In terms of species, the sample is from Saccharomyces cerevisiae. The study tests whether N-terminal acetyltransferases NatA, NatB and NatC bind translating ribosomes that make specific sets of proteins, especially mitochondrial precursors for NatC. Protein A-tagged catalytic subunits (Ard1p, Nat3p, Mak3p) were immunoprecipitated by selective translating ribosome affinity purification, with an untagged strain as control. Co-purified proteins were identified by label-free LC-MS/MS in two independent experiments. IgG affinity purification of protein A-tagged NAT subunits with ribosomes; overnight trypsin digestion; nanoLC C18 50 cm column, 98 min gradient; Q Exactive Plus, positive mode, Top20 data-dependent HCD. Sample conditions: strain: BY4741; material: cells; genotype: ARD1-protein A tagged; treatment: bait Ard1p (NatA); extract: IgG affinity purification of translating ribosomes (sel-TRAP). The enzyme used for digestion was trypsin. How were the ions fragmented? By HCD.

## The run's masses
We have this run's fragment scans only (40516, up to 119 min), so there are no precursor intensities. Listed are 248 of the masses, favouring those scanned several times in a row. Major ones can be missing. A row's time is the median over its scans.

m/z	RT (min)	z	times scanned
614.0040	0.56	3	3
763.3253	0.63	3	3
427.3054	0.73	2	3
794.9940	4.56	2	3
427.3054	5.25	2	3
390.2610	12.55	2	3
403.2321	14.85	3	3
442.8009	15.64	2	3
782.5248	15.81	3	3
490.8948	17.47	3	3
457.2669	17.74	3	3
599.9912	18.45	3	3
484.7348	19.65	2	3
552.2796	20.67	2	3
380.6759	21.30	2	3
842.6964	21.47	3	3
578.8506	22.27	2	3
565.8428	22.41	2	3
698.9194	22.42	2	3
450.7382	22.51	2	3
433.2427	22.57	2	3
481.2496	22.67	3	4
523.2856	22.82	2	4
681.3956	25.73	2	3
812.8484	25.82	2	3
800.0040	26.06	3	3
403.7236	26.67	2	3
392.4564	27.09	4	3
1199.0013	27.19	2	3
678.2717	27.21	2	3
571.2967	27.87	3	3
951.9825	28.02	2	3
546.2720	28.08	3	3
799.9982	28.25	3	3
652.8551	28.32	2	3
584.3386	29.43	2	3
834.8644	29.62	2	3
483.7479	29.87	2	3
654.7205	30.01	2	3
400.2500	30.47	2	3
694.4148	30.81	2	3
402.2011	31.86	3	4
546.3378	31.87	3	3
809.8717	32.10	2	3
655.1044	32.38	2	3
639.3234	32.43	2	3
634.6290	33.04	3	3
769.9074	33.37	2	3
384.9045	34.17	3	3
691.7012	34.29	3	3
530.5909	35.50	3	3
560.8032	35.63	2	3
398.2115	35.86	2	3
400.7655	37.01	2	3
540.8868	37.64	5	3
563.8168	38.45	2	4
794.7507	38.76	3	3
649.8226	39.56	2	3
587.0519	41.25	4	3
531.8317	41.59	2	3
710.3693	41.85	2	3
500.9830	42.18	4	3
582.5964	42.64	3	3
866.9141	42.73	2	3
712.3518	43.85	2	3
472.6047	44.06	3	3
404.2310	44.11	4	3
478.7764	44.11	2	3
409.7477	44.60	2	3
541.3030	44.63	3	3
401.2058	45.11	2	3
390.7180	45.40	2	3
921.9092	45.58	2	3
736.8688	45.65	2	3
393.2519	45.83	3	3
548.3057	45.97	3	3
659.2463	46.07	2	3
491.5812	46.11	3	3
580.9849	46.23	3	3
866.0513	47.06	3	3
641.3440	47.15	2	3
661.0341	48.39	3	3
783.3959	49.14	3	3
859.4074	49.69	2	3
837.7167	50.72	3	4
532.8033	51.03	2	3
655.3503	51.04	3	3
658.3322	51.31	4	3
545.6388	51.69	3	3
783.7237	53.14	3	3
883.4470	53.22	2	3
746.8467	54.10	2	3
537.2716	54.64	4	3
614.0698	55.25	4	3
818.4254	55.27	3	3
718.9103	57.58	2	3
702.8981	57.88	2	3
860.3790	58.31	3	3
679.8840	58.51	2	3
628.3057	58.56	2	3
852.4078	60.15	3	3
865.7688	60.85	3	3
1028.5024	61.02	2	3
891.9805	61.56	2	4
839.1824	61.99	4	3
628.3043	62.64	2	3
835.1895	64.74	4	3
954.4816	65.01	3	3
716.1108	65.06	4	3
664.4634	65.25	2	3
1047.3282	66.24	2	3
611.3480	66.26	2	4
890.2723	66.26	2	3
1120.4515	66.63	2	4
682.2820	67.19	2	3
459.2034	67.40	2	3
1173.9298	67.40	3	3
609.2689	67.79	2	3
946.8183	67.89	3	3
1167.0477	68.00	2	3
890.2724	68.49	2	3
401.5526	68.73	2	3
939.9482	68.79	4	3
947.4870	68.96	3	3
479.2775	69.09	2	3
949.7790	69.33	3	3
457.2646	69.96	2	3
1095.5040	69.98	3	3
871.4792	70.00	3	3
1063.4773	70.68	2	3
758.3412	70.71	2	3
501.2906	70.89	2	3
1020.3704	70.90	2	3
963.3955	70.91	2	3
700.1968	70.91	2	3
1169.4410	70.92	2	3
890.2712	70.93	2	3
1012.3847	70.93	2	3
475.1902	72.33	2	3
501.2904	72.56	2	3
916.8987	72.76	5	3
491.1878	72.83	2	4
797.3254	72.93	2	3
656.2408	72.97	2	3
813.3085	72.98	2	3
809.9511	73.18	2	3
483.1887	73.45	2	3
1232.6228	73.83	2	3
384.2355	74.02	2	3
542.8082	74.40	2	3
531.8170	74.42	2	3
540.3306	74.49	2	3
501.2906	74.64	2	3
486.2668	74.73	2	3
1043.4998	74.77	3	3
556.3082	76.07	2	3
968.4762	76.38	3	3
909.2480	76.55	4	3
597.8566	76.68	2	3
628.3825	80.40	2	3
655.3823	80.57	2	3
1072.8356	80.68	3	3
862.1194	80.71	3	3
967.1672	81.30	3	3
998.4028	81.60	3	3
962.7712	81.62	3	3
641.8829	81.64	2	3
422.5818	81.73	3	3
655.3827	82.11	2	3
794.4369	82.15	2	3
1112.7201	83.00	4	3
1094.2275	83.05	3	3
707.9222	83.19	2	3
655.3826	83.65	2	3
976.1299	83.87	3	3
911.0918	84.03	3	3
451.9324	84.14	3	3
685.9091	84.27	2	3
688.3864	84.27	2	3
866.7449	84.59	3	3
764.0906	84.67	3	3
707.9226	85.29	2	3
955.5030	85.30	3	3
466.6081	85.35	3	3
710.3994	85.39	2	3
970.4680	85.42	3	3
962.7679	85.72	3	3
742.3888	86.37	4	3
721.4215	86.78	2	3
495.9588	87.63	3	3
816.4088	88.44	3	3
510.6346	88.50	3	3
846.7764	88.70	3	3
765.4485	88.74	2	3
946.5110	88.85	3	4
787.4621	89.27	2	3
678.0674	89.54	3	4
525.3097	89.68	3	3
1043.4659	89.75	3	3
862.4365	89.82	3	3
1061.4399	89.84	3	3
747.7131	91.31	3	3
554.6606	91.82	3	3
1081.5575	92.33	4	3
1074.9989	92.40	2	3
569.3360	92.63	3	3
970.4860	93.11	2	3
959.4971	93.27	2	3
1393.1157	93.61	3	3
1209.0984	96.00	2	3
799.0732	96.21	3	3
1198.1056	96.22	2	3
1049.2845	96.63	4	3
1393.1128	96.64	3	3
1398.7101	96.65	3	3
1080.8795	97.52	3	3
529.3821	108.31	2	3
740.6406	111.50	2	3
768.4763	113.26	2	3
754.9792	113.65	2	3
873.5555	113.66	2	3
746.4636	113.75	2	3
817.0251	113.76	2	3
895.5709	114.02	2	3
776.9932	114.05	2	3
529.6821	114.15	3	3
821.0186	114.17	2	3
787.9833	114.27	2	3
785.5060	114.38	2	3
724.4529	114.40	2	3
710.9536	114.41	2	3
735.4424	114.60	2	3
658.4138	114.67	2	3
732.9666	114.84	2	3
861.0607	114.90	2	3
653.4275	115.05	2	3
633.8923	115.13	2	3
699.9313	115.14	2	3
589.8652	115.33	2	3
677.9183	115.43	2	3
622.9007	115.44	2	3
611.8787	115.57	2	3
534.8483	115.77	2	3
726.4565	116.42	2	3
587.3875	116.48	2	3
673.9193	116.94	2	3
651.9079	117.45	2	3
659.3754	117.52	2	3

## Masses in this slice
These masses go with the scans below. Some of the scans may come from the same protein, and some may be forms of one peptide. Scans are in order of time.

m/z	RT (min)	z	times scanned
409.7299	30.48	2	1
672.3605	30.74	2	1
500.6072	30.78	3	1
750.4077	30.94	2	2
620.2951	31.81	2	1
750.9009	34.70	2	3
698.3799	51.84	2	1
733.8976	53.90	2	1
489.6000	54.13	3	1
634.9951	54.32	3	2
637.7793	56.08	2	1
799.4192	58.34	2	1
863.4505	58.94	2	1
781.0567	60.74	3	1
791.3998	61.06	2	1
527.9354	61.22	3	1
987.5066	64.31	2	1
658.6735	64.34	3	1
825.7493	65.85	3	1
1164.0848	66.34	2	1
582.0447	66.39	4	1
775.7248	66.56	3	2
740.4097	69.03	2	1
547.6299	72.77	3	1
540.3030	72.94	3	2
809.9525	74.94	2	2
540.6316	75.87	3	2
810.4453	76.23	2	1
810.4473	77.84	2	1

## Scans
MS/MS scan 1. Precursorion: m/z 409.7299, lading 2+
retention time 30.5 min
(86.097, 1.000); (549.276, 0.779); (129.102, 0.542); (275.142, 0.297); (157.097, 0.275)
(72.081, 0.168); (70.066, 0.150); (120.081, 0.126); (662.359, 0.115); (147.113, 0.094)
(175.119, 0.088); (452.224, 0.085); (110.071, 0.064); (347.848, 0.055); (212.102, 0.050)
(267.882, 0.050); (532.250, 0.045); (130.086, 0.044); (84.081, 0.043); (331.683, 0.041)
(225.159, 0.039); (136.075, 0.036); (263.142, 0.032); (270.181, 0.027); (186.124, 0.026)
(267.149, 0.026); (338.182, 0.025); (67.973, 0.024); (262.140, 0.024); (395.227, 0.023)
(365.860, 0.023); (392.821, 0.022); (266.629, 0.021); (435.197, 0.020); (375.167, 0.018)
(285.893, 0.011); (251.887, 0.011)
What each peak is: immonium L/I at 86.097 | y4+ at 549.276 | a2+ at 129.102 | y4++ at 275.142 | b2+ at 157.097 | immonium V at 72.081 | immonium P at 70.066 | y5+ at 662.359 | y1+ at 175.119 | y3+ at 452.224 | int(PN) at 212.102 | y4-NH3+ at 532.250 | y5++ at 331.683 | immonium Y at 136.075 | b3+ at 270.181 | y2+ at 338.182 | y4-NH3++ at 266.629 | y3-NH3+ at 435.197 | int(PNY) at 375.167
Matches:
1) GVLPNYR (confidence 98%)
Protein: N-alpha-acetyltransferase NAT5 (NAT5, Q08689)

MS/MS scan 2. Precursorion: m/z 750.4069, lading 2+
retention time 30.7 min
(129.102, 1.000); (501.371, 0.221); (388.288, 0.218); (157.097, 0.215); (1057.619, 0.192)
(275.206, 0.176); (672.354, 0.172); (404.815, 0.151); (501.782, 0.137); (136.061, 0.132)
What each peak is: a2+ at 129.102 | y4+ at 501.371 | y3+ at 388.288 | b2+ at 157.097 | y9+ at 1057.619 | y2+ at 275.206 | y12++ at 672.354
Matches:
1) GVNGDEQDAILLKK (confidence 90%)
Protein: N-alpha-acetyltransferase NAT5 (NAT5, Q08689)

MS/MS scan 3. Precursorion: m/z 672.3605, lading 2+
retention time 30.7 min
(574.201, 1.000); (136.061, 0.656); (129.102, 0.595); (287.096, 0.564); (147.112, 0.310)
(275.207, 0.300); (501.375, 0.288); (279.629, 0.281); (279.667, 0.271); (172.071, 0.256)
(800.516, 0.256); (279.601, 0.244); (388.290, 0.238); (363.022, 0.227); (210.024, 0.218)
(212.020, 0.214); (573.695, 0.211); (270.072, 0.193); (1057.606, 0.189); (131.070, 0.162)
Compared with scan 2, the neutral mass is about 156.09 Da lighter. Recurring here: that scan's y2+, y3+, y4+ and y9+.
What each peak is: y1-H2O+ at 129.102 | b3+ at 287.096 | y1+ at 147.112 | y2+ at 275.207 | y4+ at 501.375 | b2+ at 172.071 | y7+ at 800.516 | y3+ at 388.290 | b3-NH3+ at 270.072 | y9+ at 1057.606
Matches:
1) NGDEQDAILLKK (confidence 99%)
Protein: N-alpha-acetyltransferase NAT5 (NAT5, Q08689)

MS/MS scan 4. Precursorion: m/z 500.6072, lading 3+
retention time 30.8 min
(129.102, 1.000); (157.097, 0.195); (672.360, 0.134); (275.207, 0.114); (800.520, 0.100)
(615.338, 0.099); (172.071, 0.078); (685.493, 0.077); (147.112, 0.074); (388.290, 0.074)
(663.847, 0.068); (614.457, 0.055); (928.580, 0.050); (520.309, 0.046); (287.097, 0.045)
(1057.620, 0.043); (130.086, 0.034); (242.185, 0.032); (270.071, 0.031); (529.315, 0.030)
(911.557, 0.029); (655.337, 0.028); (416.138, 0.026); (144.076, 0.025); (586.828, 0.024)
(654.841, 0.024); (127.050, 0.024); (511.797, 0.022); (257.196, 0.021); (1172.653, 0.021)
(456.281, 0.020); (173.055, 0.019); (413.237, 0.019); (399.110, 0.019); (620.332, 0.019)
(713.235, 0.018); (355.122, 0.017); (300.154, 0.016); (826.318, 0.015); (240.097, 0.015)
Same neutral mass as scan 2, at another charge and at about the same time. The peaks in common include scan 2's b2+, y2+, y3+, y9+ and y12++.
What each peak is: a2+ at 129.102 | b2+ at 157.097 | y12++ at 672.360 | y2+ at 275.207 | y7+ at 800.520 | y11++ at 615.338 | int(NG) at 172.071 | y6+ at 685.493 | y1+ at 147.112 | y3+ at 388.290 | y12-NH3++ at 663.847 | y5+ at 614.457 | y8+ at 928.580 | y9-H2O++ at 520.309 | int(NGD) at 287.097 | y9+ at 1057.620 | y1-NH3+ at 130.086 | int(LK) at 242.185 | y9++ at 529.315 | y8-NH3+ at 911.557 | int(NGDE) at 416.138 | int(NG-CO) at 144.076 | y10++ at 586.828 | y2-H2O+ at 257.196 | y10+ at 1172.653 | y8-NH3++ at 456.281 | int(GD) at 173.055 | int(DAIL) at 413.237 | int(DAI) at 300.154
Matches:
1) GVNGDEQDAILLKK (confidence 99%)
Protein: N-alpha-acetyltransferase NAT5 (NAT5, Q08689)

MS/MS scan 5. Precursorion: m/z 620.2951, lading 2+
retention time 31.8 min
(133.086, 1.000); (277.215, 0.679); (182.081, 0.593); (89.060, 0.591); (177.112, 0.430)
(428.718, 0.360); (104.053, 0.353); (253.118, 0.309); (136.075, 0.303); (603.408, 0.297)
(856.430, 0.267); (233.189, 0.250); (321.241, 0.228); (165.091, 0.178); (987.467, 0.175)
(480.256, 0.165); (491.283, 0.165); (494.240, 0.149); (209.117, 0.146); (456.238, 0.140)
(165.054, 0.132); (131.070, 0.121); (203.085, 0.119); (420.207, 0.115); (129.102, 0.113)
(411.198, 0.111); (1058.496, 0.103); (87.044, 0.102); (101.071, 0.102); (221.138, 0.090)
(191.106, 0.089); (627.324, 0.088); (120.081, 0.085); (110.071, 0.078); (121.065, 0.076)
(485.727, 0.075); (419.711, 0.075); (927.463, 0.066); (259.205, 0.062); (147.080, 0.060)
What each peak is: y1+ at 182.081 | b7++ at 428.718 | immonium M at 104.053 | y2+ at 253.118 | immonium Y at 136.075 | b7+ at 856.430 | b8+ at 987.467 | b4+ at 480.256 | b8++ at 494.240 | b7-NH3++ at 420.207 | immonium Q at 101.071 | b5+ at 627.324 | immonium F at 120.081 | immonium H at 110.071 | b8-NH3++ at 485.727 | b7-H2O++ at 419.711
Matches:
1) KDVHFTQMAY (confidence 99%)
Protein: N-alpha-acetyltransferase NAT5 (NAT5, Q08689)

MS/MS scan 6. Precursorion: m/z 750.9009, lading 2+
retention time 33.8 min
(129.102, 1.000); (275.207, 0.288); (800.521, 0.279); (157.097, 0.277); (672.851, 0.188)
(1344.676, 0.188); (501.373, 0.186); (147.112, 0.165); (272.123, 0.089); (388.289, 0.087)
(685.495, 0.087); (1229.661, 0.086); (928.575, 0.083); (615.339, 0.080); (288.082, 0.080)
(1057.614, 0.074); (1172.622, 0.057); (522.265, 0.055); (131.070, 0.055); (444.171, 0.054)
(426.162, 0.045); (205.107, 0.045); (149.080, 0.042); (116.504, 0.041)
Compared with scan 4, this peptide measures about 0.99 Da heavier. Shared peaks include that scan's y1+, y2+, y3+, y6+, y7+, y8+, y9+ and y11++. Moved by the same mass, divided by the ion's charge: scan 4's y12++ to 672.851.
What each peak is: a2+ at 129.102 | y2+ at 275.207 | y7+ at 800.521 | b2+ at 157.097 | y12++ at 672.851 | y4+ at 501.373 | y1+ at 147.112 | b3+ at 272.123 | y3+ at 388.289 | y6+ at 685.495 | y11+ at 1229.661 | y8+ at 928.575 | y11++ at 615.339 | int(N[Deamidated]GD) at 288.082 | y9+ at 1057.614 | b5+ at 444.171 | b5-H2O+ at 426.162
Matches:
1) GVN[Deamidated]GDEQDAILLKK (confidence 99%)
Protein: N-alpha-acetyltransferase NAT5 (NAT5, Q08689)

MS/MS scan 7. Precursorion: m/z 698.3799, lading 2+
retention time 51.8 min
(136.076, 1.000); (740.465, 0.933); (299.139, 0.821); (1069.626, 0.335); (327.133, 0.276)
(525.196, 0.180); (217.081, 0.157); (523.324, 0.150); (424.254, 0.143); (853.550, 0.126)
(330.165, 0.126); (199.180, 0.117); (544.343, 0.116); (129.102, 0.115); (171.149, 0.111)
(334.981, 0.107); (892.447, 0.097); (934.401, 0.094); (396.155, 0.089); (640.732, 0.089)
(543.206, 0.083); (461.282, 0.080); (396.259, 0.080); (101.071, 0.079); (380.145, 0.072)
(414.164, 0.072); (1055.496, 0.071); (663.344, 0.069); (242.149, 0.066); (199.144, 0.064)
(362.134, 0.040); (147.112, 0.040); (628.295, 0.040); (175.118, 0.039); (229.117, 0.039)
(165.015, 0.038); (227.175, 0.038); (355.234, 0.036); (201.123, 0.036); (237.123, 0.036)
What each peak is: immonium Y at 136.076 | y8+ at 740.465 | a2+ at 299.139 | y11+ at 1069.626 | b2+ at 327.133 | b4-H2O+ at 525.196 | int(SE) at 217.081 | int(PVGGLV) at 523.324 | int(PVGGL) at 424.254 | y9+ at 853.550 | int(SEI) at 330.165 | y6+ at 544.343 | y1-H2O+ at 129.102 | b3-H2O+ at 396.155 | b4+ at 543.206 | int(YSE) at 380.145 | b3+ at 414.164 | int(YSE-H2O) at 362.134 | y1+ at 147.112 | y2-NH3+ at 201.123
Matches:
1) YYSEIPVGGLVAK (confidence 99%)
Protein: N-alpha-acetyltransferase NAT5 (NAT5, Q08689)

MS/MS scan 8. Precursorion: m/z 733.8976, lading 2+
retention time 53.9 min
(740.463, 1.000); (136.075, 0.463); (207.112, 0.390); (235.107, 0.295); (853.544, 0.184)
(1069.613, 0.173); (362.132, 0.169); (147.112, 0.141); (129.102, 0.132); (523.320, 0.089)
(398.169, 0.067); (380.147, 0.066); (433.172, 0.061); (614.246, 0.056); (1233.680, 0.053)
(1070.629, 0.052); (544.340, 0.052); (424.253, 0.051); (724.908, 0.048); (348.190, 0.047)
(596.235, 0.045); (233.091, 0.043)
Compared with scan 7, the neutral mass is about 71.04 Da heavier. Recurring here: that scan's y1+, y6+, y8+, y9+ and y11+. Moved by the same mass: that scan's b2+ to 398.169 (b3+ here), b4+ to 614.246 (b5+ here).
What each peak is: y8+ at 740.463 | immonium Y at 136.075 | a2+ at 207.112 | b2+ at 235.107 | y9+ at 853.544 | y11+ at 1069.613 | int(YSE-H2O) at 362.132 | y1+ at 147.112 | y1-H2O+ at 129.102 | int(PVGGLV) at 523.320 | b3+ at 398.169 | int(YSE) at 380.147 | b5+ at 614.246 | y6+ at 544.340 | int(PVGGL) at 424.253 | b5-H2O+ at 596.235
Matches:
1) AYYSEIPVGGLVAK (confidence 90%)
Protein: N-alpha-acetyltransferase NAT5 (NAT5, Q08689)

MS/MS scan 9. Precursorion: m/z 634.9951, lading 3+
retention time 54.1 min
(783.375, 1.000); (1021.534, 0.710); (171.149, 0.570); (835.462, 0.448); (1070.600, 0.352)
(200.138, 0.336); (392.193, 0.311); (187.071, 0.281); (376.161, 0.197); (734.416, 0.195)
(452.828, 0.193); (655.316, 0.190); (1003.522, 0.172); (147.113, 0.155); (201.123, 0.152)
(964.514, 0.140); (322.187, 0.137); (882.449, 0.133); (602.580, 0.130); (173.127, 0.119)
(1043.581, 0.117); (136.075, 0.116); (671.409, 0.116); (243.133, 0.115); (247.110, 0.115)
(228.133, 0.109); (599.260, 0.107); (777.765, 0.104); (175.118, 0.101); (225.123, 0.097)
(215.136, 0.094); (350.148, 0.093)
What each peak is: b7+ at 783.375 | y9+ at 1021.534 | y7+ at 835.462 | int(QV-CO) at 200.138 | b7++ at 392.193 | int(GE) at 187.071 | int(NNF) at 376.161 | y6+ at 734.416 | b6+ at 655.316 | y9-H2O+ at 1003.522 | y1+ at 147.113 | int(TV) at 201.123 | y8+ at 964.514 | b3+ at 322.187 | b8+ at 882.449 | int(TV-CO) at 173.127 | int(QV) at 228.133
Matches:
1) IAHGFEQVGETVNNFIK (confidence 99%)
Protein: N-alpha-acetyltransferase NAT5 (NAT5, Q08689)

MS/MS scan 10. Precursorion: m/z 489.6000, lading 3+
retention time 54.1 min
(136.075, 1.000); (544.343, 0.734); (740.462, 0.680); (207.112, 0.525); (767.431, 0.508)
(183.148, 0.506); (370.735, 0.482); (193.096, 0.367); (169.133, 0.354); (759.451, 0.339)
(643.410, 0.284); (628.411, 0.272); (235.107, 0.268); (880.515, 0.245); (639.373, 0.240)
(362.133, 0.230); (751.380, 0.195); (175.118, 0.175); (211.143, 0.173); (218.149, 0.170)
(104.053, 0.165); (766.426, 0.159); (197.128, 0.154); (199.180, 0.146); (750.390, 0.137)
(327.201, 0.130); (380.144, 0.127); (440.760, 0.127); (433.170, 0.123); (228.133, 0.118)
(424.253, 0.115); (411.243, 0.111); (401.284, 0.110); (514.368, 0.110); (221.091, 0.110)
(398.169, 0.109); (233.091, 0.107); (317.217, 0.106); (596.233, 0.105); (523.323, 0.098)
Same neutral mass as scan 8, in a different charge state and at about the same time. Shared peaks include that scan's b2+, b3+, y6+ and y8+.
What each peak is: immonium Y at 136.075 | y6+ at 544.343 | y8+ at 740.462 | a2+ at 207.112 | int(IP-CO) at 183.148 | y8++ at 370.735 | int(PV-CO) at 169.133 | y7+ at 643.410 | b2+ at 235.107 | int(YSE-H2O) at 362.133 | int(IP) at 211.143 | y2+ at 218.149 | int(PV) at 197.128 | int(VGGL) at 327.201 | int(YSE) at 380.144 | int(GGL) at 228.133 | int(PVGGL) at 424.253 | b3+ at 398.169 | y3+ at 317.217 | b5-H2O+ at 596.233 | int(PVGGLV) at 523.323
Matches:
1) AYYSEIPVGGLVAK (confidence 99%)
Protein: N-alpha-acetyltransferase NAT5 (NAT5, Q08689)

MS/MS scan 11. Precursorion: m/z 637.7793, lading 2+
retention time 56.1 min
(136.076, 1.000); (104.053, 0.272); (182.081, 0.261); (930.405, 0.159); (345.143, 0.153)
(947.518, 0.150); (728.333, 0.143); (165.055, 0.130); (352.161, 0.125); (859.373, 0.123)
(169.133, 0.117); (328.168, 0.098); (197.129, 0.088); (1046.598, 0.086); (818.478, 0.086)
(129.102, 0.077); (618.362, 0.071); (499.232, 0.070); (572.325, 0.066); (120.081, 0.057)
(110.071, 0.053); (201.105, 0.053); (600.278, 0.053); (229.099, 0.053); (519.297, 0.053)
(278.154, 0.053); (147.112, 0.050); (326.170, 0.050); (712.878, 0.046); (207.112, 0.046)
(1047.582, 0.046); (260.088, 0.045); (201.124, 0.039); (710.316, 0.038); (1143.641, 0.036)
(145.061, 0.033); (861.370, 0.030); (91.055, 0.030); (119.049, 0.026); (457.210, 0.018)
What each peak is: immonium Y at 136.076 | immonium M at 104.053 | y1+ at 182.081 | b8+ at 930.405 | y2+ at 345.143 | b6+ at 728.333 | b3+ at 352.161 | b7+ at 859.373 | b4+ at 499.232 | immonium F at 120.081 | immonium H at 110.071 | b5+ at 600.278
Matches:
1) DVHFTQMAYY (confidence 99%)
Protein: N-alpha-acetyltransferase NAT5 (NAT5, Q08689)

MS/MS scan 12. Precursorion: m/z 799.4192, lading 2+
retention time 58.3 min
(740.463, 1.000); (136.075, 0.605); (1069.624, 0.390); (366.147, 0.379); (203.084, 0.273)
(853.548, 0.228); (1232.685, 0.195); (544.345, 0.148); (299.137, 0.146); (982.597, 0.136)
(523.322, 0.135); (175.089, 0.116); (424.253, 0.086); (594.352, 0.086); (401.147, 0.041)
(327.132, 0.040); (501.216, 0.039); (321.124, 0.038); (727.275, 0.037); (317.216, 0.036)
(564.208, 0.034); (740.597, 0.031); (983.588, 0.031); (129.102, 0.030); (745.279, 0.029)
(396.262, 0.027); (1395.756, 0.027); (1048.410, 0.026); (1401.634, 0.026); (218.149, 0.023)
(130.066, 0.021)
Against scan 8, this peptide measures about 131.04 Da heavier. Shared peaks include that scan's y6+, y8+, y9+ and y11+. Shifted by that mass: that scan's b2+ to 366.147 (b3+ here), b5+ to 745.279 (b6+ here).
What each peak is: y8+ at 740.463 | immonium Y at 136.075 | y11+ at 1069.624 | b3+ at 366.147 | b2+ at 203.084 | y9+ at 853.548 | y12+ at 1232.685 | y6+ at 544.345 | int(YY-CO) at 299.137 | y10+ at 982.597 | int(PVGGLV) at 523.322 | a2+ at 175.089 | int(PVGGL) at 424.253 | int(YY) at 327.132 | b6-H2O+ at 727.275 | y3+ at 317.216 | y1-H2O+ at 129.102 | b6+ at 745.279 | y13+ at 1395.756 | y2+ at 218.149
Matches:
1) MAYYSEIPVGGLVAK (confidence 99%)
Protein: N-alpha-acetyltransferase NAT5 (NAT5, Q08689)

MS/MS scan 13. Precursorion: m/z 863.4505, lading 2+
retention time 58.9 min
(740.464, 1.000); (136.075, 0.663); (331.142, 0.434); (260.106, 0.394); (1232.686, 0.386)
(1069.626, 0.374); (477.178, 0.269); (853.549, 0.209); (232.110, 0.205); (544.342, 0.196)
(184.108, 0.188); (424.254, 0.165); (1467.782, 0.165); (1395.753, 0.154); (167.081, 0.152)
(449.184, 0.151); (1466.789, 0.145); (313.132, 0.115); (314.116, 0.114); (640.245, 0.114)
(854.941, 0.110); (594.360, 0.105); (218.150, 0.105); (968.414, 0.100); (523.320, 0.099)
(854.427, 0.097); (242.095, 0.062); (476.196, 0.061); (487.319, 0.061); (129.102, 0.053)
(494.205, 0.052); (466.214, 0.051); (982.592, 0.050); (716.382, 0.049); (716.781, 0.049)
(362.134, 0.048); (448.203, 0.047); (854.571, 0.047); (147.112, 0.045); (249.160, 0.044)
Compared with scan 12, the neutral mass is about 128.06 Da heavier. Recurring here: scan 12's y2+, y6+, y8+, y9+, y10+, y11+, y12+ and y13+. Moved by the same mass: that scan's b2+ to 331.142 (b3+ here), b3+ to 494.205 (b4+ here).
What each peak is: y8+ at 740.464 | immonium Y at 136.075 | b3+ at 331.142 | b2+ at 260.106 | y12+ at 1232.686 | y11+ at 1069.626 | b4-NH3+ at 477.178 | y9+ at 853.549 | a2+ at 232.110 | y6+ at 544.342 | int(PVGGL) at 424.254 | y14+ M+1 at 1467.782 | y13+ at 1395.753 | y14+ at 1466.789 | b3-H2O+ at 313.132 | b3-NH3+ at 314.116 | b5-NH3+ at 640.245 | prec-NH3++ at 854.941 | y2+ at 218.150 | b8-H2O+ at 968.414 | int(PVGGLV) at 523.320 | b2-H2O+ at 242.095 | b4-H2O+ at 476.196 | y5+ at 487.319 | y1-H2O+ at 129.102 | b4+ at 494.205 | a4+ at 466.214 | y10+ at 982.592 | y1+ at 147.112
Matches:
1) QMAYYSEIPVGGLVAK (confidence 99%)
Protein: N-alpha-acetyltransferase NAT5 (NAT5, Q08689)

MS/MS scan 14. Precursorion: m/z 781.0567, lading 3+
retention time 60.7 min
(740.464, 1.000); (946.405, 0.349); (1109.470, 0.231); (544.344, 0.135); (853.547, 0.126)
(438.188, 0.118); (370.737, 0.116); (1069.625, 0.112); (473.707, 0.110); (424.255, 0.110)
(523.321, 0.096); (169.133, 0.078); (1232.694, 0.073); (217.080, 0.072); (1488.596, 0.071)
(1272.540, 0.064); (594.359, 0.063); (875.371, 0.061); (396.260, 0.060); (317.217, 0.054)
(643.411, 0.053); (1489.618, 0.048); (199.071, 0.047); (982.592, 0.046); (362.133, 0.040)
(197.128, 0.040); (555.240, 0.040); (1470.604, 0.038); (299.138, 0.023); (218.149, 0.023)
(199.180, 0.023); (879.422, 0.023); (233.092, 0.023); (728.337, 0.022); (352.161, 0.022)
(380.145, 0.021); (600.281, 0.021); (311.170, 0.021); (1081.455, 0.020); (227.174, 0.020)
Against scan 13, this peptide measures about 615.26 Da heavier. The peaks in common include scan 13's y2+, y6+, y8+, y9+, y10+, y11+ and y12+. Shifted by that mass: scan 13's b2+ to 875.371 (b7+ here), b3+ to 946.405 (b8+ here), b4+ to 1109.470 (b9+ here).
What each peak is: y8+ at 740.464 | b8+ at 946.405 | b9+ at 1109.470 | y6+ at 544.344 | y9+ at 853.547 | b7++ at 438.188 | y8++ at 370.737 | y11+ at 1069.625 | b8++ at 473.707 | int(PVGGL) at 424.255 | int(PVGGLV) at 523.321 | int(PV-CO) at 169.133 | y12+ at 1232.694 | int(SE) at 217.080 | b12+ at 1488.596 | b10+ at 1272.540 | b7+ at 875.371 | y3+ at 317.217 | y7+ at 643.411 | int(SE-H2O) at 199.071 | y10+ at 982.592 | int(YSE-H2O) at 362.133 | int(PV) at 197.128 | b9++ at 555.240 | b12-H2O+ at 1470.604 | y2+ at 218.149 | b6+ at 728.337 | b3+ at 352.161 | int(YSE) at 380.145 | b5+ at 600.281 | int(PVGG) at 311.170
Matches:
1) DVHFTQM[Oxidation]AYYSEIPVGGLVAK (confidence 99%)
Protein: N-alpha-acetyltransferase NAT5 (NAT5, Q08689)

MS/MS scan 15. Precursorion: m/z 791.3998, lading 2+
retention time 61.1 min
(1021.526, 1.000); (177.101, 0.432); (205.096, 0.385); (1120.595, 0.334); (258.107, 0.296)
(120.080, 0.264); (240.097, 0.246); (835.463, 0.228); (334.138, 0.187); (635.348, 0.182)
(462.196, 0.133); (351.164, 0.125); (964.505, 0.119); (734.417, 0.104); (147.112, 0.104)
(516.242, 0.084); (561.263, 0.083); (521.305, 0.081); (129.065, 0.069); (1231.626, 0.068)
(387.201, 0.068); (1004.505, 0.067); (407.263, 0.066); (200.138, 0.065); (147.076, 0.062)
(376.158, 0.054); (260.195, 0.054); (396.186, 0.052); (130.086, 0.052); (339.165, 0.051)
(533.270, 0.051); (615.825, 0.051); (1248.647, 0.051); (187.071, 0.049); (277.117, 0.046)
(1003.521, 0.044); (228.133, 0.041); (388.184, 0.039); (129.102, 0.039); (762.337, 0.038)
Relative to scan 9, this peptide measures about 321.18 Da lighter. The peaks in common include scan 9's y1+, y6+, y7+, y8+ and y9+. Shifted by that mass: scan 9's b6+ to 334.138 (b3+ here), b7+ to 462.196 (b4+ here), b8+ to 561.263 (b5+ here).
What each peak is: y9+ at 1021.526 | a2+ at 177.101 | b2+ at 205.096 | y10+ at 1120.595 | int(EQ) at 258.107 | immonium F at 120.080 | int(EQ-H2O) at 240.097 | y7+ at 835.463 | b3+ at 334.138 | y5+ at 635.348 | b4+ at 462.196 | y8+ at 964.505 | y6+ at 734.417 | y1+ at 147.112 | b5+ at 561.263 | y4+ at 521.305 | y11-NH3+ at 1231.626 | y9-NH3+ at 1004.505 | y3+ at 407.263 | int(QV-CO) at 200.138 | int(NNF) at 376.158 | y2+ at 260.195 | y1-NH3+ at 130.086 | a5+ at 533.270 | y11-H2O++ at 615.825 | y11+ at 1248.647 | int(GE) at 187.071 | int(FE) at 277.117 | y9-H2O+ at 1003.521 | int(QV) at 228.133 | y1-H2O+ at 129.102
Matches:
1) GFEQVGETVNNFIK (confidence 99%)
Protein: N-alpha-acetyltransferase NAT5 (NAT5, Q08689)

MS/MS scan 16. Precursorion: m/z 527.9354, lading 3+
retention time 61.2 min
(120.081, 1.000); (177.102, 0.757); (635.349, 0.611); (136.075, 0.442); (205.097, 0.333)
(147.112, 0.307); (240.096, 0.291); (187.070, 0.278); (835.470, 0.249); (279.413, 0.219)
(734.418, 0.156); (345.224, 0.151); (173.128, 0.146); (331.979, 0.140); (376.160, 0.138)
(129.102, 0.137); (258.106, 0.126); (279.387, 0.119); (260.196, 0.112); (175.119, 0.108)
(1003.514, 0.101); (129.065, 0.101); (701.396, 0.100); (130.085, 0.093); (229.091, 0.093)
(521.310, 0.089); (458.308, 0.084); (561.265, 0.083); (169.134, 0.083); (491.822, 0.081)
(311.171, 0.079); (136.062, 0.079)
Same neutral mass as scan 15, in a different charge state and at about the same time. Shared peaks include that scan's b2+, b5+, y1+, y2+, y4+, y5+, y6+ and y7+.
What each peak is: immonium F at 120.081 | a2+ at 177.102 | y5+ at 635.349 | b2+ at 205.097 | y1+ at 147.112 | int(EQ-H2O) at 240.096 | int(GE) at 187.070 | y7+ at 835.470 | y6+ at 734.418 | int(NNF) at 376.160 | y1-H2O+ at 129.102 | int(EQ) at 258.106 | y2+ at 260.196 | y9-H2O+ at 1003.514 | y1-NH3+ at 130.085 | int(NN) at 229.091 | y4+ at 521.310 | b5+ at 561.265
Matches:
1) GFEQVGETVNNFIK (confidence 99%)
Protein: N-alpha-acetyltransferase NAT5 (NAT5, Q08689)

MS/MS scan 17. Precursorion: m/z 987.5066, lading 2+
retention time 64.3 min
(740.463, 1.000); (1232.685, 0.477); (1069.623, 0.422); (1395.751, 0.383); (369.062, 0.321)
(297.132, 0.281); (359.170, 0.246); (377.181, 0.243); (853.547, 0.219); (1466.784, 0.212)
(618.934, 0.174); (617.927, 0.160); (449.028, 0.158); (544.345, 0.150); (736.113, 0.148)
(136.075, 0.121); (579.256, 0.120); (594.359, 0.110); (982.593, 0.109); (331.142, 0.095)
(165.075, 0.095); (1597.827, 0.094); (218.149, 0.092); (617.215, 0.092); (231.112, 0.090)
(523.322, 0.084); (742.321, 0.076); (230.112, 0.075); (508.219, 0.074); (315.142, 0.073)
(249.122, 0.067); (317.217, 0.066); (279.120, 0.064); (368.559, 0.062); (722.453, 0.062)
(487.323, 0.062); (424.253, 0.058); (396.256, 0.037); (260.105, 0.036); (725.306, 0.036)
Against scan 13, the neutral mass is about 248.11 Da heavier. Shared peaks include scan 13's y6+, y8+, y9+, y10+, y11+, y12+, y13+ and y14+. Shifted by that mass: scan 13's b2+ to 508.219 (b4+ here), b3+ to 579.256 (b5+ here), b4+ to 742.321 (b6+ here).
What each peak is: y8+ at 740.463 | y12+ at 1232.685 | y11+ at 1069.623 | y13+ at 1395.751 | b3-H2O+ at 359.170 | b3+ at 377.181 | y9+ at 853.547 | y14+ at 1466.784 | y6+ at 544.345 | immonium Y at 136.075 | b5+ at 579.256 | y10+ at 982.593 | int(QMA) at 331.142 | y15+ at 1597.827 | y2+ at 218.149 | b2-H2O+ at 231.112 | int(PVGGLV) at 523.322 | b6+ at 742.321 | int(TQ) at 230.112 | b4+ at 508.219 | b2+ at 249.122 | y3+ at 317.217 | y5+ at 487.323 | int(PVGGL) at 424.253 | int(QM) at 260.105
Matches:
1) FTQMAYYSEIPVGGLVAK (confidence 99%)
Protein: N-alpha-acetyltransferase NAT5 (NAT5, Q08689)

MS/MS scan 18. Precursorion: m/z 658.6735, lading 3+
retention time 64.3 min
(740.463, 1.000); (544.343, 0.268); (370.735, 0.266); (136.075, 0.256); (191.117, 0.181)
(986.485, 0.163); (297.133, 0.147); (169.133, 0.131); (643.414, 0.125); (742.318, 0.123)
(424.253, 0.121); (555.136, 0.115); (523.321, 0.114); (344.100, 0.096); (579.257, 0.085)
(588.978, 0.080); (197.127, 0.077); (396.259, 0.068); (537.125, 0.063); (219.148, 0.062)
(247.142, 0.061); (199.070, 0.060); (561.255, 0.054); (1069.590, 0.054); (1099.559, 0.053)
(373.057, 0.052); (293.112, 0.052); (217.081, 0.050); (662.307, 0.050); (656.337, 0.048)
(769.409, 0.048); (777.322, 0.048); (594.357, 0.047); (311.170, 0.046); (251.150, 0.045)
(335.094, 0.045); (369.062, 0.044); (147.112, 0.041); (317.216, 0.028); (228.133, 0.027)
The same neutral mass as scan 17, in a different charge state and at about the same time. The peaks in common include scan 17's b5+, b6+, y3+, y6+ and y8+.
What each peak is: y8+ at 740.463 | y6+ at 544.343 | y8++ at 370.735 | immonium Y at 136.075 | int(PV-CO) at 169.133 | y7+ at 643.414 | b6+ at 742.318 | int(PVGGL) at 424.253 | int(PVGGLV) at 523.321 | b5+ at 579.257 | int(PV) at 197.127 | int(SE-H2O) at 199.070 | int(SE) at 217.081 | int(PVGG) at 311.170 | y1+ at 147.112 | y3+ at 317.216 | int(GGL) at 228.133
Matches:
1) FTQMAYYSEIPVGGLVAK (confidence 90%)
Protein: N-alpha-acetyltransferase NAT5 (NAT5, Q08689)

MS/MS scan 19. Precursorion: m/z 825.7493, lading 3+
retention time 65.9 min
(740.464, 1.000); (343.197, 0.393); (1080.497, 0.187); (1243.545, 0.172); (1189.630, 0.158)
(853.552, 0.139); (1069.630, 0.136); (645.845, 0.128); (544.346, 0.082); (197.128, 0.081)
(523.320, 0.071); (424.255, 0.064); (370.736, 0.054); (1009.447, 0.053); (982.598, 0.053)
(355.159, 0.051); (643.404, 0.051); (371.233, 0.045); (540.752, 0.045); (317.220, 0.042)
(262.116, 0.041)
What each peak is: y8+ at 740.464 | b9+ at 1080.497 | b10+ at 1243.545 | y9+ at 853.552 | y11+ at 1069.630 | y6+ at 544.346 | int(PV) at 197.128 | int(PVGGL) at 424.255 | y8++ at 370.736 | b8+ at 1009.447 | y10+ at 982.598 | y7+ at 643.404 | b9++ at 540.752 | y3+ at 317.220
Matches:
1) KDVHFTQMAYYSEIPVGGLVAK with a sodium ion in place of a proton (+21.982 Da) (unlocalised) (confidence 40%)
2) something unlisted (confidence 60%)
Protein: N-alpha-acetyltransferase NAT5 (NAT5, Q08689), if the peptide is right

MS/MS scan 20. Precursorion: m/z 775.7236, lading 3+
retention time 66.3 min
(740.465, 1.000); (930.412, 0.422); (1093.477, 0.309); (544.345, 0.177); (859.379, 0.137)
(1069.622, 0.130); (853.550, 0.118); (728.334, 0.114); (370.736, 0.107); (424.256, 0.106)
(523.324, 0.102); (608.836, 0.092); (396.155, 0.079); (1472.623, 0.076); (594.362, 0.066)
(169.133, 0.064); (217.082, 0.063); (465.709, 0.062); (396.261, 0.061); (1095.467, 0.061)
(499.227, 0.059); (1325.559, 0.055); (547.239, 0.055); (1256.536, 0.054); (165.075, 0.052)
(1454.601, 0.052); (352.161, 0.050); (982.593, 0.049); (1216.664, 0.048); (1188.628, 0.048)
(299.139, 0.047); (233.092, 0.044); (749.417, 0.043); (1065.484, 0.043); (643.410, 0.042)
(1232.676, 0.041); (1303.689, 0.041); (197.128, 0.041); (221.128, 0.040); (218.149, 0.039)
Compared with scan 14, this peptide measures about 16.00 Da lighter. Shared peaks include scan 14's y6+, y7+, y8+, y8++, y9+, y10+, y11+ and y12+. Moved by the same mass, divided by the ion's charge: scan 14's b7+ to 859.379, b8+ to 930.412, b8++ to 465.709, b9+ to 1093.477, b9++ to 547.239.
What each peak is: y8+ at 740.465 | b8+ at 930.412 | b9+ at 1093.477 | y6+ at 544.345 | b7+ at 859.379 | y11+ at 1069.622 | y9+ at 853.550 | b6+ at 728.334 | y8++ at 370.736 | int(PVGGL) at 424.256 | int(PVGGLV) at 523.324 | b12+ at 1472.623 | int(PV-CO) at 169.133 | int(SE) at 217.082 | b8++ at 465.709 | b4+ at 499.227 | b11-H2O+ at 1325.559 | b9++ at 547.239 | b10+ at 1256.536 | b12-H2O+ at 1454.601 | b3+ at 352.161 | y10+ at 982.593 | a9+ at 1065.484 | y7+ at 643.410 | y12+ at 1232.676 | int(PV) at 197.128 | y2+ at 218.149
Matches:
1) DVHFTQMAYYSEIPVGGLVAK (confidence 99%)
Protein: N-alpha-acetyltransferase NAT5 (NAT5, Q08689)

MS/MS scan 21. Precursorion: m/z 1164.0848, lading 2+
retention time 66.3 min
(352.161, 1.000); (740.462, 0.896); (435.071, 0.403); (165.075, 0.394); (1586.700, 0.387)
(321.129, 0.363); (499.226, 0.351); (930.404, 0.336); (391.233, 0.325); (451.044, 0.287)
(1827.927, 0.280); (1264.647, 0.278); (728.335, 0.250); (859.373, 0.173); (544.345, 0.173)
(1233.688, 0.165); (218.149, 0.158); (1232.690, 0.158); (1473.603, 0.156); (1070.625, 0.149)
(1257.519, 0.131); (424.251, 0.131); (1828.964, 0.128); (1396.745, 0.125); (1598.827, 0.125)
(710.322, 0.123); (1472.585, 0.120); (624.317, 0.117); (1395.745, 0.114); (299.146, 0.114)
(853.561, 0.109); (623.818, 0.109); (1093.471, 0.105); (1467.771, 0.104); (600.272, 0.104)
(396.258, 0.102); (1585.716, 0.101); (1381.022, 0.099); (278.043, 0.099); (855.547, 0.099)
What each peak is: b3+ at 352.161 | y8+ at 740.462 | b4+ at 499.226 | b8+ at 930.404 | b6+ at 728.335 | b7+ at 859.373 | y6+ at 544.345 | y12+ M+1 at 1233.688 | y2+ at 218.149 | y12+ at 1232.690 | int(PVGGL) at 424.251 | y13+ M+1 at 1396.745 | b6-H2O+ at 710.322 | y13+ at 1395.745 | y9+ at 853.561 | b9+ at 1093.471 | b5+ at 600.272 | b13+ at 1585.716
Matches:
1) DVHFTQMAYYSEIPVGGLVAK as its M+2 isotope (confidence 99%)
Protein: N-alpha-acetyltransferase NAT5 (NAT5, Q08689)

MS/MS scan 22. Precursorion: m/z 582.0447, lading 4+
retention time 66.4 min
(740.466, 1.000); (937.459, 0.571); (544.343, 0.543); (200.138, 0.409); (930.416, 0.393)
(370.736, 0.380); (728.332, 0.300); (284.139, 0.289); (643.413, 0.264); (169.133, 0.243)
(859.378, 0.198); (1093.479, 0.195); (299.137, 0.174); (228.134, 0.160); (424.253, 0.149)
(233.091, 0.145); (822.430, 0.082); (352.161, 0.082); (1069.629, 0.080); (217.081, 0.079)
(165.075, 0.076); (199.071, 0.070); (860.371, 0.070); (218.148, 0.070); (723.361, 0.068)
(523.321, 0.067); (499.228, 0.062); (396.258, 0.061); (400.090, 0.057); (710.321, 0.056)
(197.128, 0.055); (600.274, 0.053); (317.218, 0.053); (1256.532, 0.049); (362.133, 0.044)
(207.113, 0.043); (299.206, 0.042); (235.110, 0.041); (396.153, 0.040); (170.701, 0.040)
Same neutral mass as scan 20, in a different charge state and at about the same time. The peaks in common include that scan's b9+, b10+, y2+, y6+, y7+, y8+, y8++ and y11+.
What each peak is: y8+ at 740.466 | y6+ at 544.343 | y2-H2O+ at 200.138 | b8+ at 930.416 | y8++ at 370.736 | b6+ at 728.332 | y7+ at 643.413 | int(PV-CO) at 169.133 | b7+ at 859.378 | b9+ at 1093.479 | int(GGL) at 228.134 | int(PVGGL) at 424.253 | b3+ at 352.161 | y11+ at 1069.629 | int(SE) at 217.081 | int(SE-H2O) at 199.071 | y2+ at 218.148 | int(PVGGLV) at 523.321 | b4+ at 499.228 | b6-H2O+ at 710.321 | int(PV) at 197.128 | b5+ at 600.274 | y3+ at 317.218 | b10+ at 1256.532 | int(AY-CO) at 207.113 | y3-H2O+ at 299.206 | int(AY) at 235.110
Matches:
1) DVHFTQMAYYSEIPVGGLVAK (confidence 99%)
Protein: N-alpha-acetyltransferase NAT5 (NAT5, Q08689)

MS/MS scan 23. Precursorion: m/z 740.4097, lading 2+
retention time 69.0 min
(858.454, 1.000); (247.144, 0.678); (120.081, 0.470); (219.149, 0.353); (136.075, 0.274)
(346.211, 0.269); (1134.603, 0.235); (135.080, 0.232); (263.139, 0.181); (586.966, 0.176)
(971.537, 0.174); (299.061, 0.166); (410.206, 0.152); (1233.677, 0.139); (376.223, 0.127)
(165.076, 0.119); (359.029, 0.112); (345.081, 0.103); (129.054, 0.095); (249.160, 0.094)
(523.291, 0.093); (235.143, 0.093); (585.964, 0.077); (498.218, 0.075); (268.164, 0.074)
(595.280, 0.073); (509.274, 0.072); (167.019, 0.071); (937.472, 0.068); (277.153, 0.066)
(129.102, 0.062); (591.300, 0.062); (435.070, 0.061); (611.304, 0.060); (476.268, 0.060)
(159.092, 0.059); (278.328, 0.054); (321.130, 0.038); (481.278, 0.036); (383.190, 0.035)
What each peak is: y8+ at 858.454 | b2+ at 247.144 | immonium F at 120.081 | a2+ at 219.149 | immonium Y at 136.075 | b3+ at 346.211 | y10+ at 1134.603 | int(VY) at 263.139 | y9+ at 971.537 | int(FVY) at 410.206 | y11+ at 1233.677 | int(VYL) at 376.223 | int(YL-CO) at 249.160 | int(FVYL) at 523.291 | int(VY-CO) at 235.143 | int(PAVDD) at 498.218 | int(PAV) at 268.164 | b4+ at 509.274 | int(YL) at 277.153 | y1-H2O+ at 129.102 | y5+ at 591.300 | int(PAVDDL) at 611.304 | y4+ at 476.268 | a4+ at 481.278 | int(PAVD) at 383.190
Matches:
1) VFVYLPAVDDLTK (confidence 99%)
Protein: N-alpha-acetyltransferase NAT5 (NAT5, Q08689)

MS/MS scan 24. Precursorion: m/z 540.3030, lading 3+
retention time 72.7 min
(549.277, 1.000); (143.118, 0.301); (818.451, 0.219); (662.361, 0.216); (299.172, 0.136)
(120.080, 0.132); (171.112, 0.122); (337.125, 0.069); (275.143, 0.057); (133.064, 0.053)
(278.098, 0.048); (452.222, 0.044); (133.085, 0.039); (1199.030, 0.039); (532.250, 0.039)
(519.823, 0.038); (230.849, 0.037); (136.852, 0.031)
Relative to scan 1, this peptide measures about 800.44 Da heavier. Shared peaks include scan 1's y3+, y4+, y4++ and y5+.
What each peak is: y4+ at 549.277 | a2+ at 143.118 | y7+ at 818.451 | y5+ at 662.361 | b3+ at 299.172 | immonium F at 120.080 | b2+ at 171.112 | y4++ at 275.143 | y3+ at 452.222 | y4-NH3+ at 532.250
Matches:
1) GIQIEFLGVLPNYR (confidence 90%)
Protein: N-alpha-acetyltransferase NAT5 (NAT5, Q08689)

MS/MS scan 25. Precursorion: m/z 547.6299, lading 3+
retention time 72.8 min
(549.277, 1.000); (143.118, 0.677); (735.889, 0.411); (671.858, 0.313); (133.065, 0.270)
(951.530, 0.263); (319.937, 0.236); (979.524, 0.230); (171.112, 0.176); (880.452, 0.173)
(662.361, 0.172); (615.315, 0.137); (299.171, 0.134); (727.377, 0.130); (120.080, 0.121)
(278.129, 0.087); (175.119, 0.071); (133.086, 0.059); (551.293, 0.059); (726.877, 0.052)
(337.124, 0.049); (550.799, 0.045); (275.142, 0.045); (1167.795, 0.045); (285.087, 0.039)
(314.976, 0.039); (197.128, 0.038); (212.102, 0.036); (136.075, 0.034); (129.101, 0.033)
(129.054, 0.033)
Relative to scan 24, the neutral mass is about 21.98 Da heavier. Shared peaks include that scan's b2+, b3+, y4+, y4++ and y5+.
What each peak is: y4+ at 549.277 | a2+ at 143.118 | y12++ at 735.889 | y11++ at 671.858 | a9+ at 951.530 | b9+ at 979.524 | b2+ at 171.112 | b8+ at 880.452 | y5+ at 662.361 | y10++ at 615.315 | b3+ at 299.171 | y12-NH3++ at 727.377 | immonium F at 120.080 | y1+ at 175.119 | y12-H2O++ at 726.877 | y4++ at 275.142 | int(PN) at 212.102 | immonium Y at 136.075
Matches:
1) GIQIEFLGVLPNYR with a sodium ion in place of a proton (+21.982 Da); the site is not settled (confidence 90%)
Protein: N-alpha-acetyltransferase NAT5 (NAT5, Q08689)

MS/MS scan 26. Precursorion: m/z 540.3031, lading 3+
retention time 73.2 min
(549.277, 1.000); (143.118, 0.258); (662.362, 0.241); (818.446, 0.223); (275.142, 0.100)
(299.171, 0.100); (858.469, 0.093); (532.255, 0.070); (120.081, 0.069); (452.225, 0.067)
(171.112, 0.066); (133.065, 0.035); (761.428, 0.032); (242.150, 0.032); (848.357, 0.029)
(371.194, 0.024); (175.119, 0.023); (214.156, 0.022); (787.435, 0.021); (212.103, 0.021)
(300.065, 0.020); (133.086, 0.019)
Same precursor as scan 24. The peaks in common include scan 24's b2+, b3+, y3+, y4+, y4++, y5+ and y7+.
What each peak is: y4+ at 549.277 | a2+ at 143.118 | y5+ at 662.362 | y7+ at 818.446 | y4++ at 275.142 | b3+ at 299.171 | b8+ at 858.469 | y4-NH3+ at 532.255 | immonium F at 120.081 | y3+ at 452.225 | b2+ at 171.112 | y6+ at 761.428 | int(IQ) at 242.150 | int(QIE) at 371.194 | y1+ at 175.119 | int(IQ-CO) at 214.156 | int(PN) at 212.103
Matches:
1) GIQIEFLGVLPNYR (confidence 99%)
Protein: N-alpha-acetyltransferase NAT5 (NAT5, Q08689)

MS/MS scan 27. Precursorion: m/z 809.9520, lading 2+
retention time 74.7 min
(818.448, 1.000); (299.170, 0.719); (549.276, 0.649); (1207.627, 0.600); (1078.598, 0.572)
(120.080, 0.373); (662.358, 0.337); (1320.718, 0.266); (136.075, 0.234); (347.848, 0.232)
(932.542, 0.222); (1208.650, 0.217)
Same neutral mass as scan 26, at another charge. Shared peaks include scan 26's b3+, y4+, y5+ and y7+.
What each peak is: y7+ at 818.448 | b3+ at 299.170 | y4+ at 549.276 | y9+ at 1078.598 | immonium F at 120.080 | y5+ at 662.358 | y11+ at 1320.718 | immonium Y at 136.075
Matches:
1) GIQIEFLGVLPNYR (confidence 90%)
Protein: N-alpha-acetyltransferase NAT5 (NAT5, Q08689)

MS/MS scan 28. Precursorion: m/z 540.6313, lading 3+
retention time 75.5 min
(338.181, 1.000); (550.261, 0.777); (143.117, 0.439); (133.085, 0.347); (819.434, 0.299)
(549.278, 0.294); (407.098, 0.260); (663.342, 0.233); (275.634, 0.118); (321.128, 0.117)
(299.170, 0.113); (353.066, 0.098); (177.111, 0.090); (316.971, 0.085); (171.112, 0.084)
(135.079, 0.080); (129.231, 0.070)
Compared with scan 27, the neutral mass is about 0.98 Da heavier. Recurring here: scan 27's b3+. Shifted by that mass: scan 27's y4+ to 550.261, y5+ to 663.342, y7+ to 819.434.
What each peak is: y2+ at 338.181 | y4+ at 550.261 | a2+ at 143.117 | y7+ at 819.434 | y5+ at 663.342 | y4++ at 275.634 | b3+ at 299.170 | b2+ at 171.112
Matches:
1) GIQIEFLGVLPN[Deamidated]YR (confidence 90%)
Protein: N-alpha-acetyltransferase NAT5 (NAT5, Q08689)

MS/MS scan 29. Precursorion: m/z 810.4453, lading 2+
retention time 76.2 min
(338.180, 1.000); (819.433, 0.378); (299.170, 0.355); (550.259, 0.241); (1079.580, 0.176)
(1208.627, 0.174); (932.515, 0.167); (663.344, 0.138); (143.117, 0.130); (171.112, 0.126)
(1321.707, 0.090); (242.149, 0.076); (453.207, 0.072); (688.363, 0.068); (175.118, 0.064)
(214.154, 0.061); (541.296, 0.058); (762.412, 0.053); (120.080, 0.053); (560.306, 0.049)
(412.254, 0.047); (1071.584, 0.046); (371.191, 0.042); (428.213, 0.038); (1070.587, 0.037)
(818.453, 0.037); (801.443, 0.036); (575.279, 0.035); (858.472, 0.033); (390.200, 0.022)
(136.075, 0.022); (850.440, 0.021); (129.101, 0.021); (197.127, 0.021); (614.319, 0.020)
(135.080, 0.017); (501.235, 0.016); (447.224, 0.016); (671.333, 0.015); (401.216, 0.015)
Same neutral mass as scan 28, at another charge. The peaks in common include scan 28's b2+, b3+, y2+, y4+, y5+ and y7+.
What each peak is: y2+ at 338.180 | y7+ at 819.433 | b3+ at 299.170 | y4+ at 550.259 | y9+ at 1079.580 | y10+ at 1208.627 | y8+ at 932.515 | y5+ at 663.344 | a2+ at 143.117 | b2+ at 171.112 | y11+ at 1321.707 | int(IQ) at 242.149 | y3+ at 453.207 | b6+ at 688.363 | y1+ at 175.118 | int(IQ-CO) at 214.154 | b5+ at 541.296 | y6+ at 762.412 | immonium F at 120.080 | b4+ at 412.254 | int(QIE) at 371.191 | b7+ at 801.443 | b8+ at 858.472 | int(IEF) at 390.200 | immonium Y at 136.075 | int(EFLG) at 447.224 | b6-NH3+ at 671.333
Matches:
1) GIQIEFLGVLPN[Deamidated]YR (confidence 99%)
Protein: N-alpha-acetyltransferase NAT5 (NAT5, Q08689)

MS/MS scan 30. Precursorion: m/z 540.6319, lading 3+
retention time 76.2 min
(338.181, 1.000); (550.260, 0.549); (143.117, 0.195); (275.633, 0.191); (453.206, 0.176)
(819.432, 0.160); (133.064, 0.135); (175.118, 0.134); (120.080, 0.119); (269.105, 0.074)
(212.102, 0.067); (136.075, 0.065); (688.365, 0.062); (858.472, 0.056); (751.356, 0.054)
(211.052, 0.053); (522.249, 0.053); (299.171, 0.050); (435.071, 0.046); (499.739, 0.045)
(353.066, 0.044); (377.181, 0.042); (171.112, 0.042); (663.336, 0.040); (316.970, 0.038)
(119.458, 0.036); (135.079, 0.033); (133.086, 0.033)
Same precursor as scan 28. Recurring here: that scan's b2+, b3+, y2+, y4+, y4++, y5+ and y7+.
What each peak is: y2+ at 338.181 | y4+ at 550.260 | a2+ at 143.117 | y4++ at 275.633 | y3+ at 453.206 | y7+ at 819.432 | y1+ at 175.118 | immonium F at 120.080 | immonium Y at 136.075 | b6+ at 688.365 | b8+ at 858.472 | b3+ at 299.171 | b2+ at 171.112 | y5+ at 663.336
Matches:
1) GIQIEFLGVLPN[Deamidated]YR (confidence 99%)
Protein: N-alpha-acetyltransferase NAT5 (NAT5, Q08689)

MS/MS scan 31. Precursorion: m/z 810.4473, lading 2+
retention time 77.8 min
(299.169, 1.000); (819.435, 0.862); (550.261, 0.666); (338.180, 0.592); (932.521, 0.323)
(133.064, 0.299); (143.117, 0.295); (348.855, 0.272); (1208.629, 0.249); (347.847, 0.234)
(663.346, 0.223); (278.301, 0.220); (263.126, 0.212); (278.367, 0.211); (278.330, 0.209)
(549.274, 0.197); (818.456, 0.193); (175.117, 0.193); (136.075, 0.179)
Same precursor as scan 29, but 2 min later. Recurring here: scan 29's b3+, y1+, y2+, y4+, y5+, y7+, y8+ and y10+.
What each peak is: b3+ at 299.169 | y7+ at 819.435 | y4+ at 550.261 | y2+ at 338.180 | y8+ at 932.521 | a2+ at 143.117 | y10+ at 1208.629 | y5+ at 663.346 | y1+ at 175.117 | immonium Y at 136.075
Matches:
1) GIQIEFLGVLPN[Deamidated]YR (confidence 99%)
Protein: N-alpha-acetyltransferase NAT5 (NAT5, Q08689)

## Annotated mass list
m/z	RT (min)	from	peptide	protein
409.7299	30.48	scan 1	GVLPNYR	NAT5
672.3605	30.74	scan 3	NGDEQDAILLKK	NAT5
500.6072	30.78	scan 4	GVNGDEQDAILLKK	NAT5
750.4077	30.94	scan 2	GVNGDEQDAILLKK	NAT5
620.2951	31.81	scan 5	KDVHFTQMAY	NAT5
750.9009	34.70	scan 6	GVN[Deamidated]GDEQDAILLKK	NAT5
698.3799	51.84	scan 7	YYSEIPVGGLVAK	NAT5
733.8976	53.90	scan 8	AYYSEIPVGGLVAK	NAT5
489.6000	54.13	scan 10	AYYSEIPVGGLVAK	NAT5
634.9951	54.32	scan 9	IAHGFEQVGETVNNFIK	NAT5
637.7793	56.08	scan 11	DVHFTQMAYY	NAT5
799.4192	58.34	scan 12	MAYYSEIPVGGLVAK	NAT5
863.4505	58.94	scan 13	QMAYYSEIPVGGLVAK	NAT5
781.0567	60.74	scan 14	DVHFTQM[Oxidation]AYYSEIPVGGLVAK	NAT5
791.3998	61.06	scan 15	GFEQVGETVNNFIK	NAT5
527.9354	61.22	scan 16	GFEQVGETVNNFIK	NAT5
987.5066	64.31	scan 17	FTQMAYYSEIPVGGLVAK	NAT5
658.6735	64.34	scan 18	FTQMAYYSEIPVGGLVAK	NAT5
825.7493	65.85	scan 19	KDVHFTQMAYYSEIPVGGLVAK and a sodium ion in place of a proton (+21.982 Da), position not fixed by the fragments (only a guess)	NAT5, if the peptide is right
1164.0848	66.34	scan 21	DVHFTQMAYYSEIPVGGLVAK as its M+2 isotope	NAT5
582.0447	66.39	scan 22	DVHFTQMAYYSEIPVGGLVAK	NAT5
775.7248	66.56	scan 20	DVHFTQMAYYSEIPVGGLVAK	NAT5
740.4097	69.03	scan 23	VFVYLPAVDDLTK	NAT5
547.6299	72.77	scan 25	GIQIEFLGVLPNYR + a sodium ion in place of a proton (+21.982 Da) (site open)	NAT5
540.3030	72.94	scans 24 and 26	GIQIEFLGVLPNYR	NAT5
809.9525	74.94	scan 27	GIQIEFLGVLPNYR	NAT5
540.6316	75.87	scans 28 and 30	GIQIEFLGVLPN[Deamidated]YR	NAT5
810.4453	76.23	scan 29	GIQIEFLGVLPN[Deamidated]YR	NAT5
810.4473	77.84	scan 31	GIQIEFLGVLPN[Deamidated]YR	NAT5

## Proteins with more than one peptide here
- Scans 1, 2, 3, 4, 5, 6, 7, 8, 9, 10, 11, 12, 13, 14, 15, 16, 17, 18, 20, 21, 22, 23, 24, 25, 26, 27, 28, 29, 30 and 31: 15 peptides of N-alpha-acetyltransferase NAT5 (NAT5, Q08689). These scans cover residues 56-77, 90-103, 127-139 and 143-173 of its 176 residues. Scan 19 may belong here too.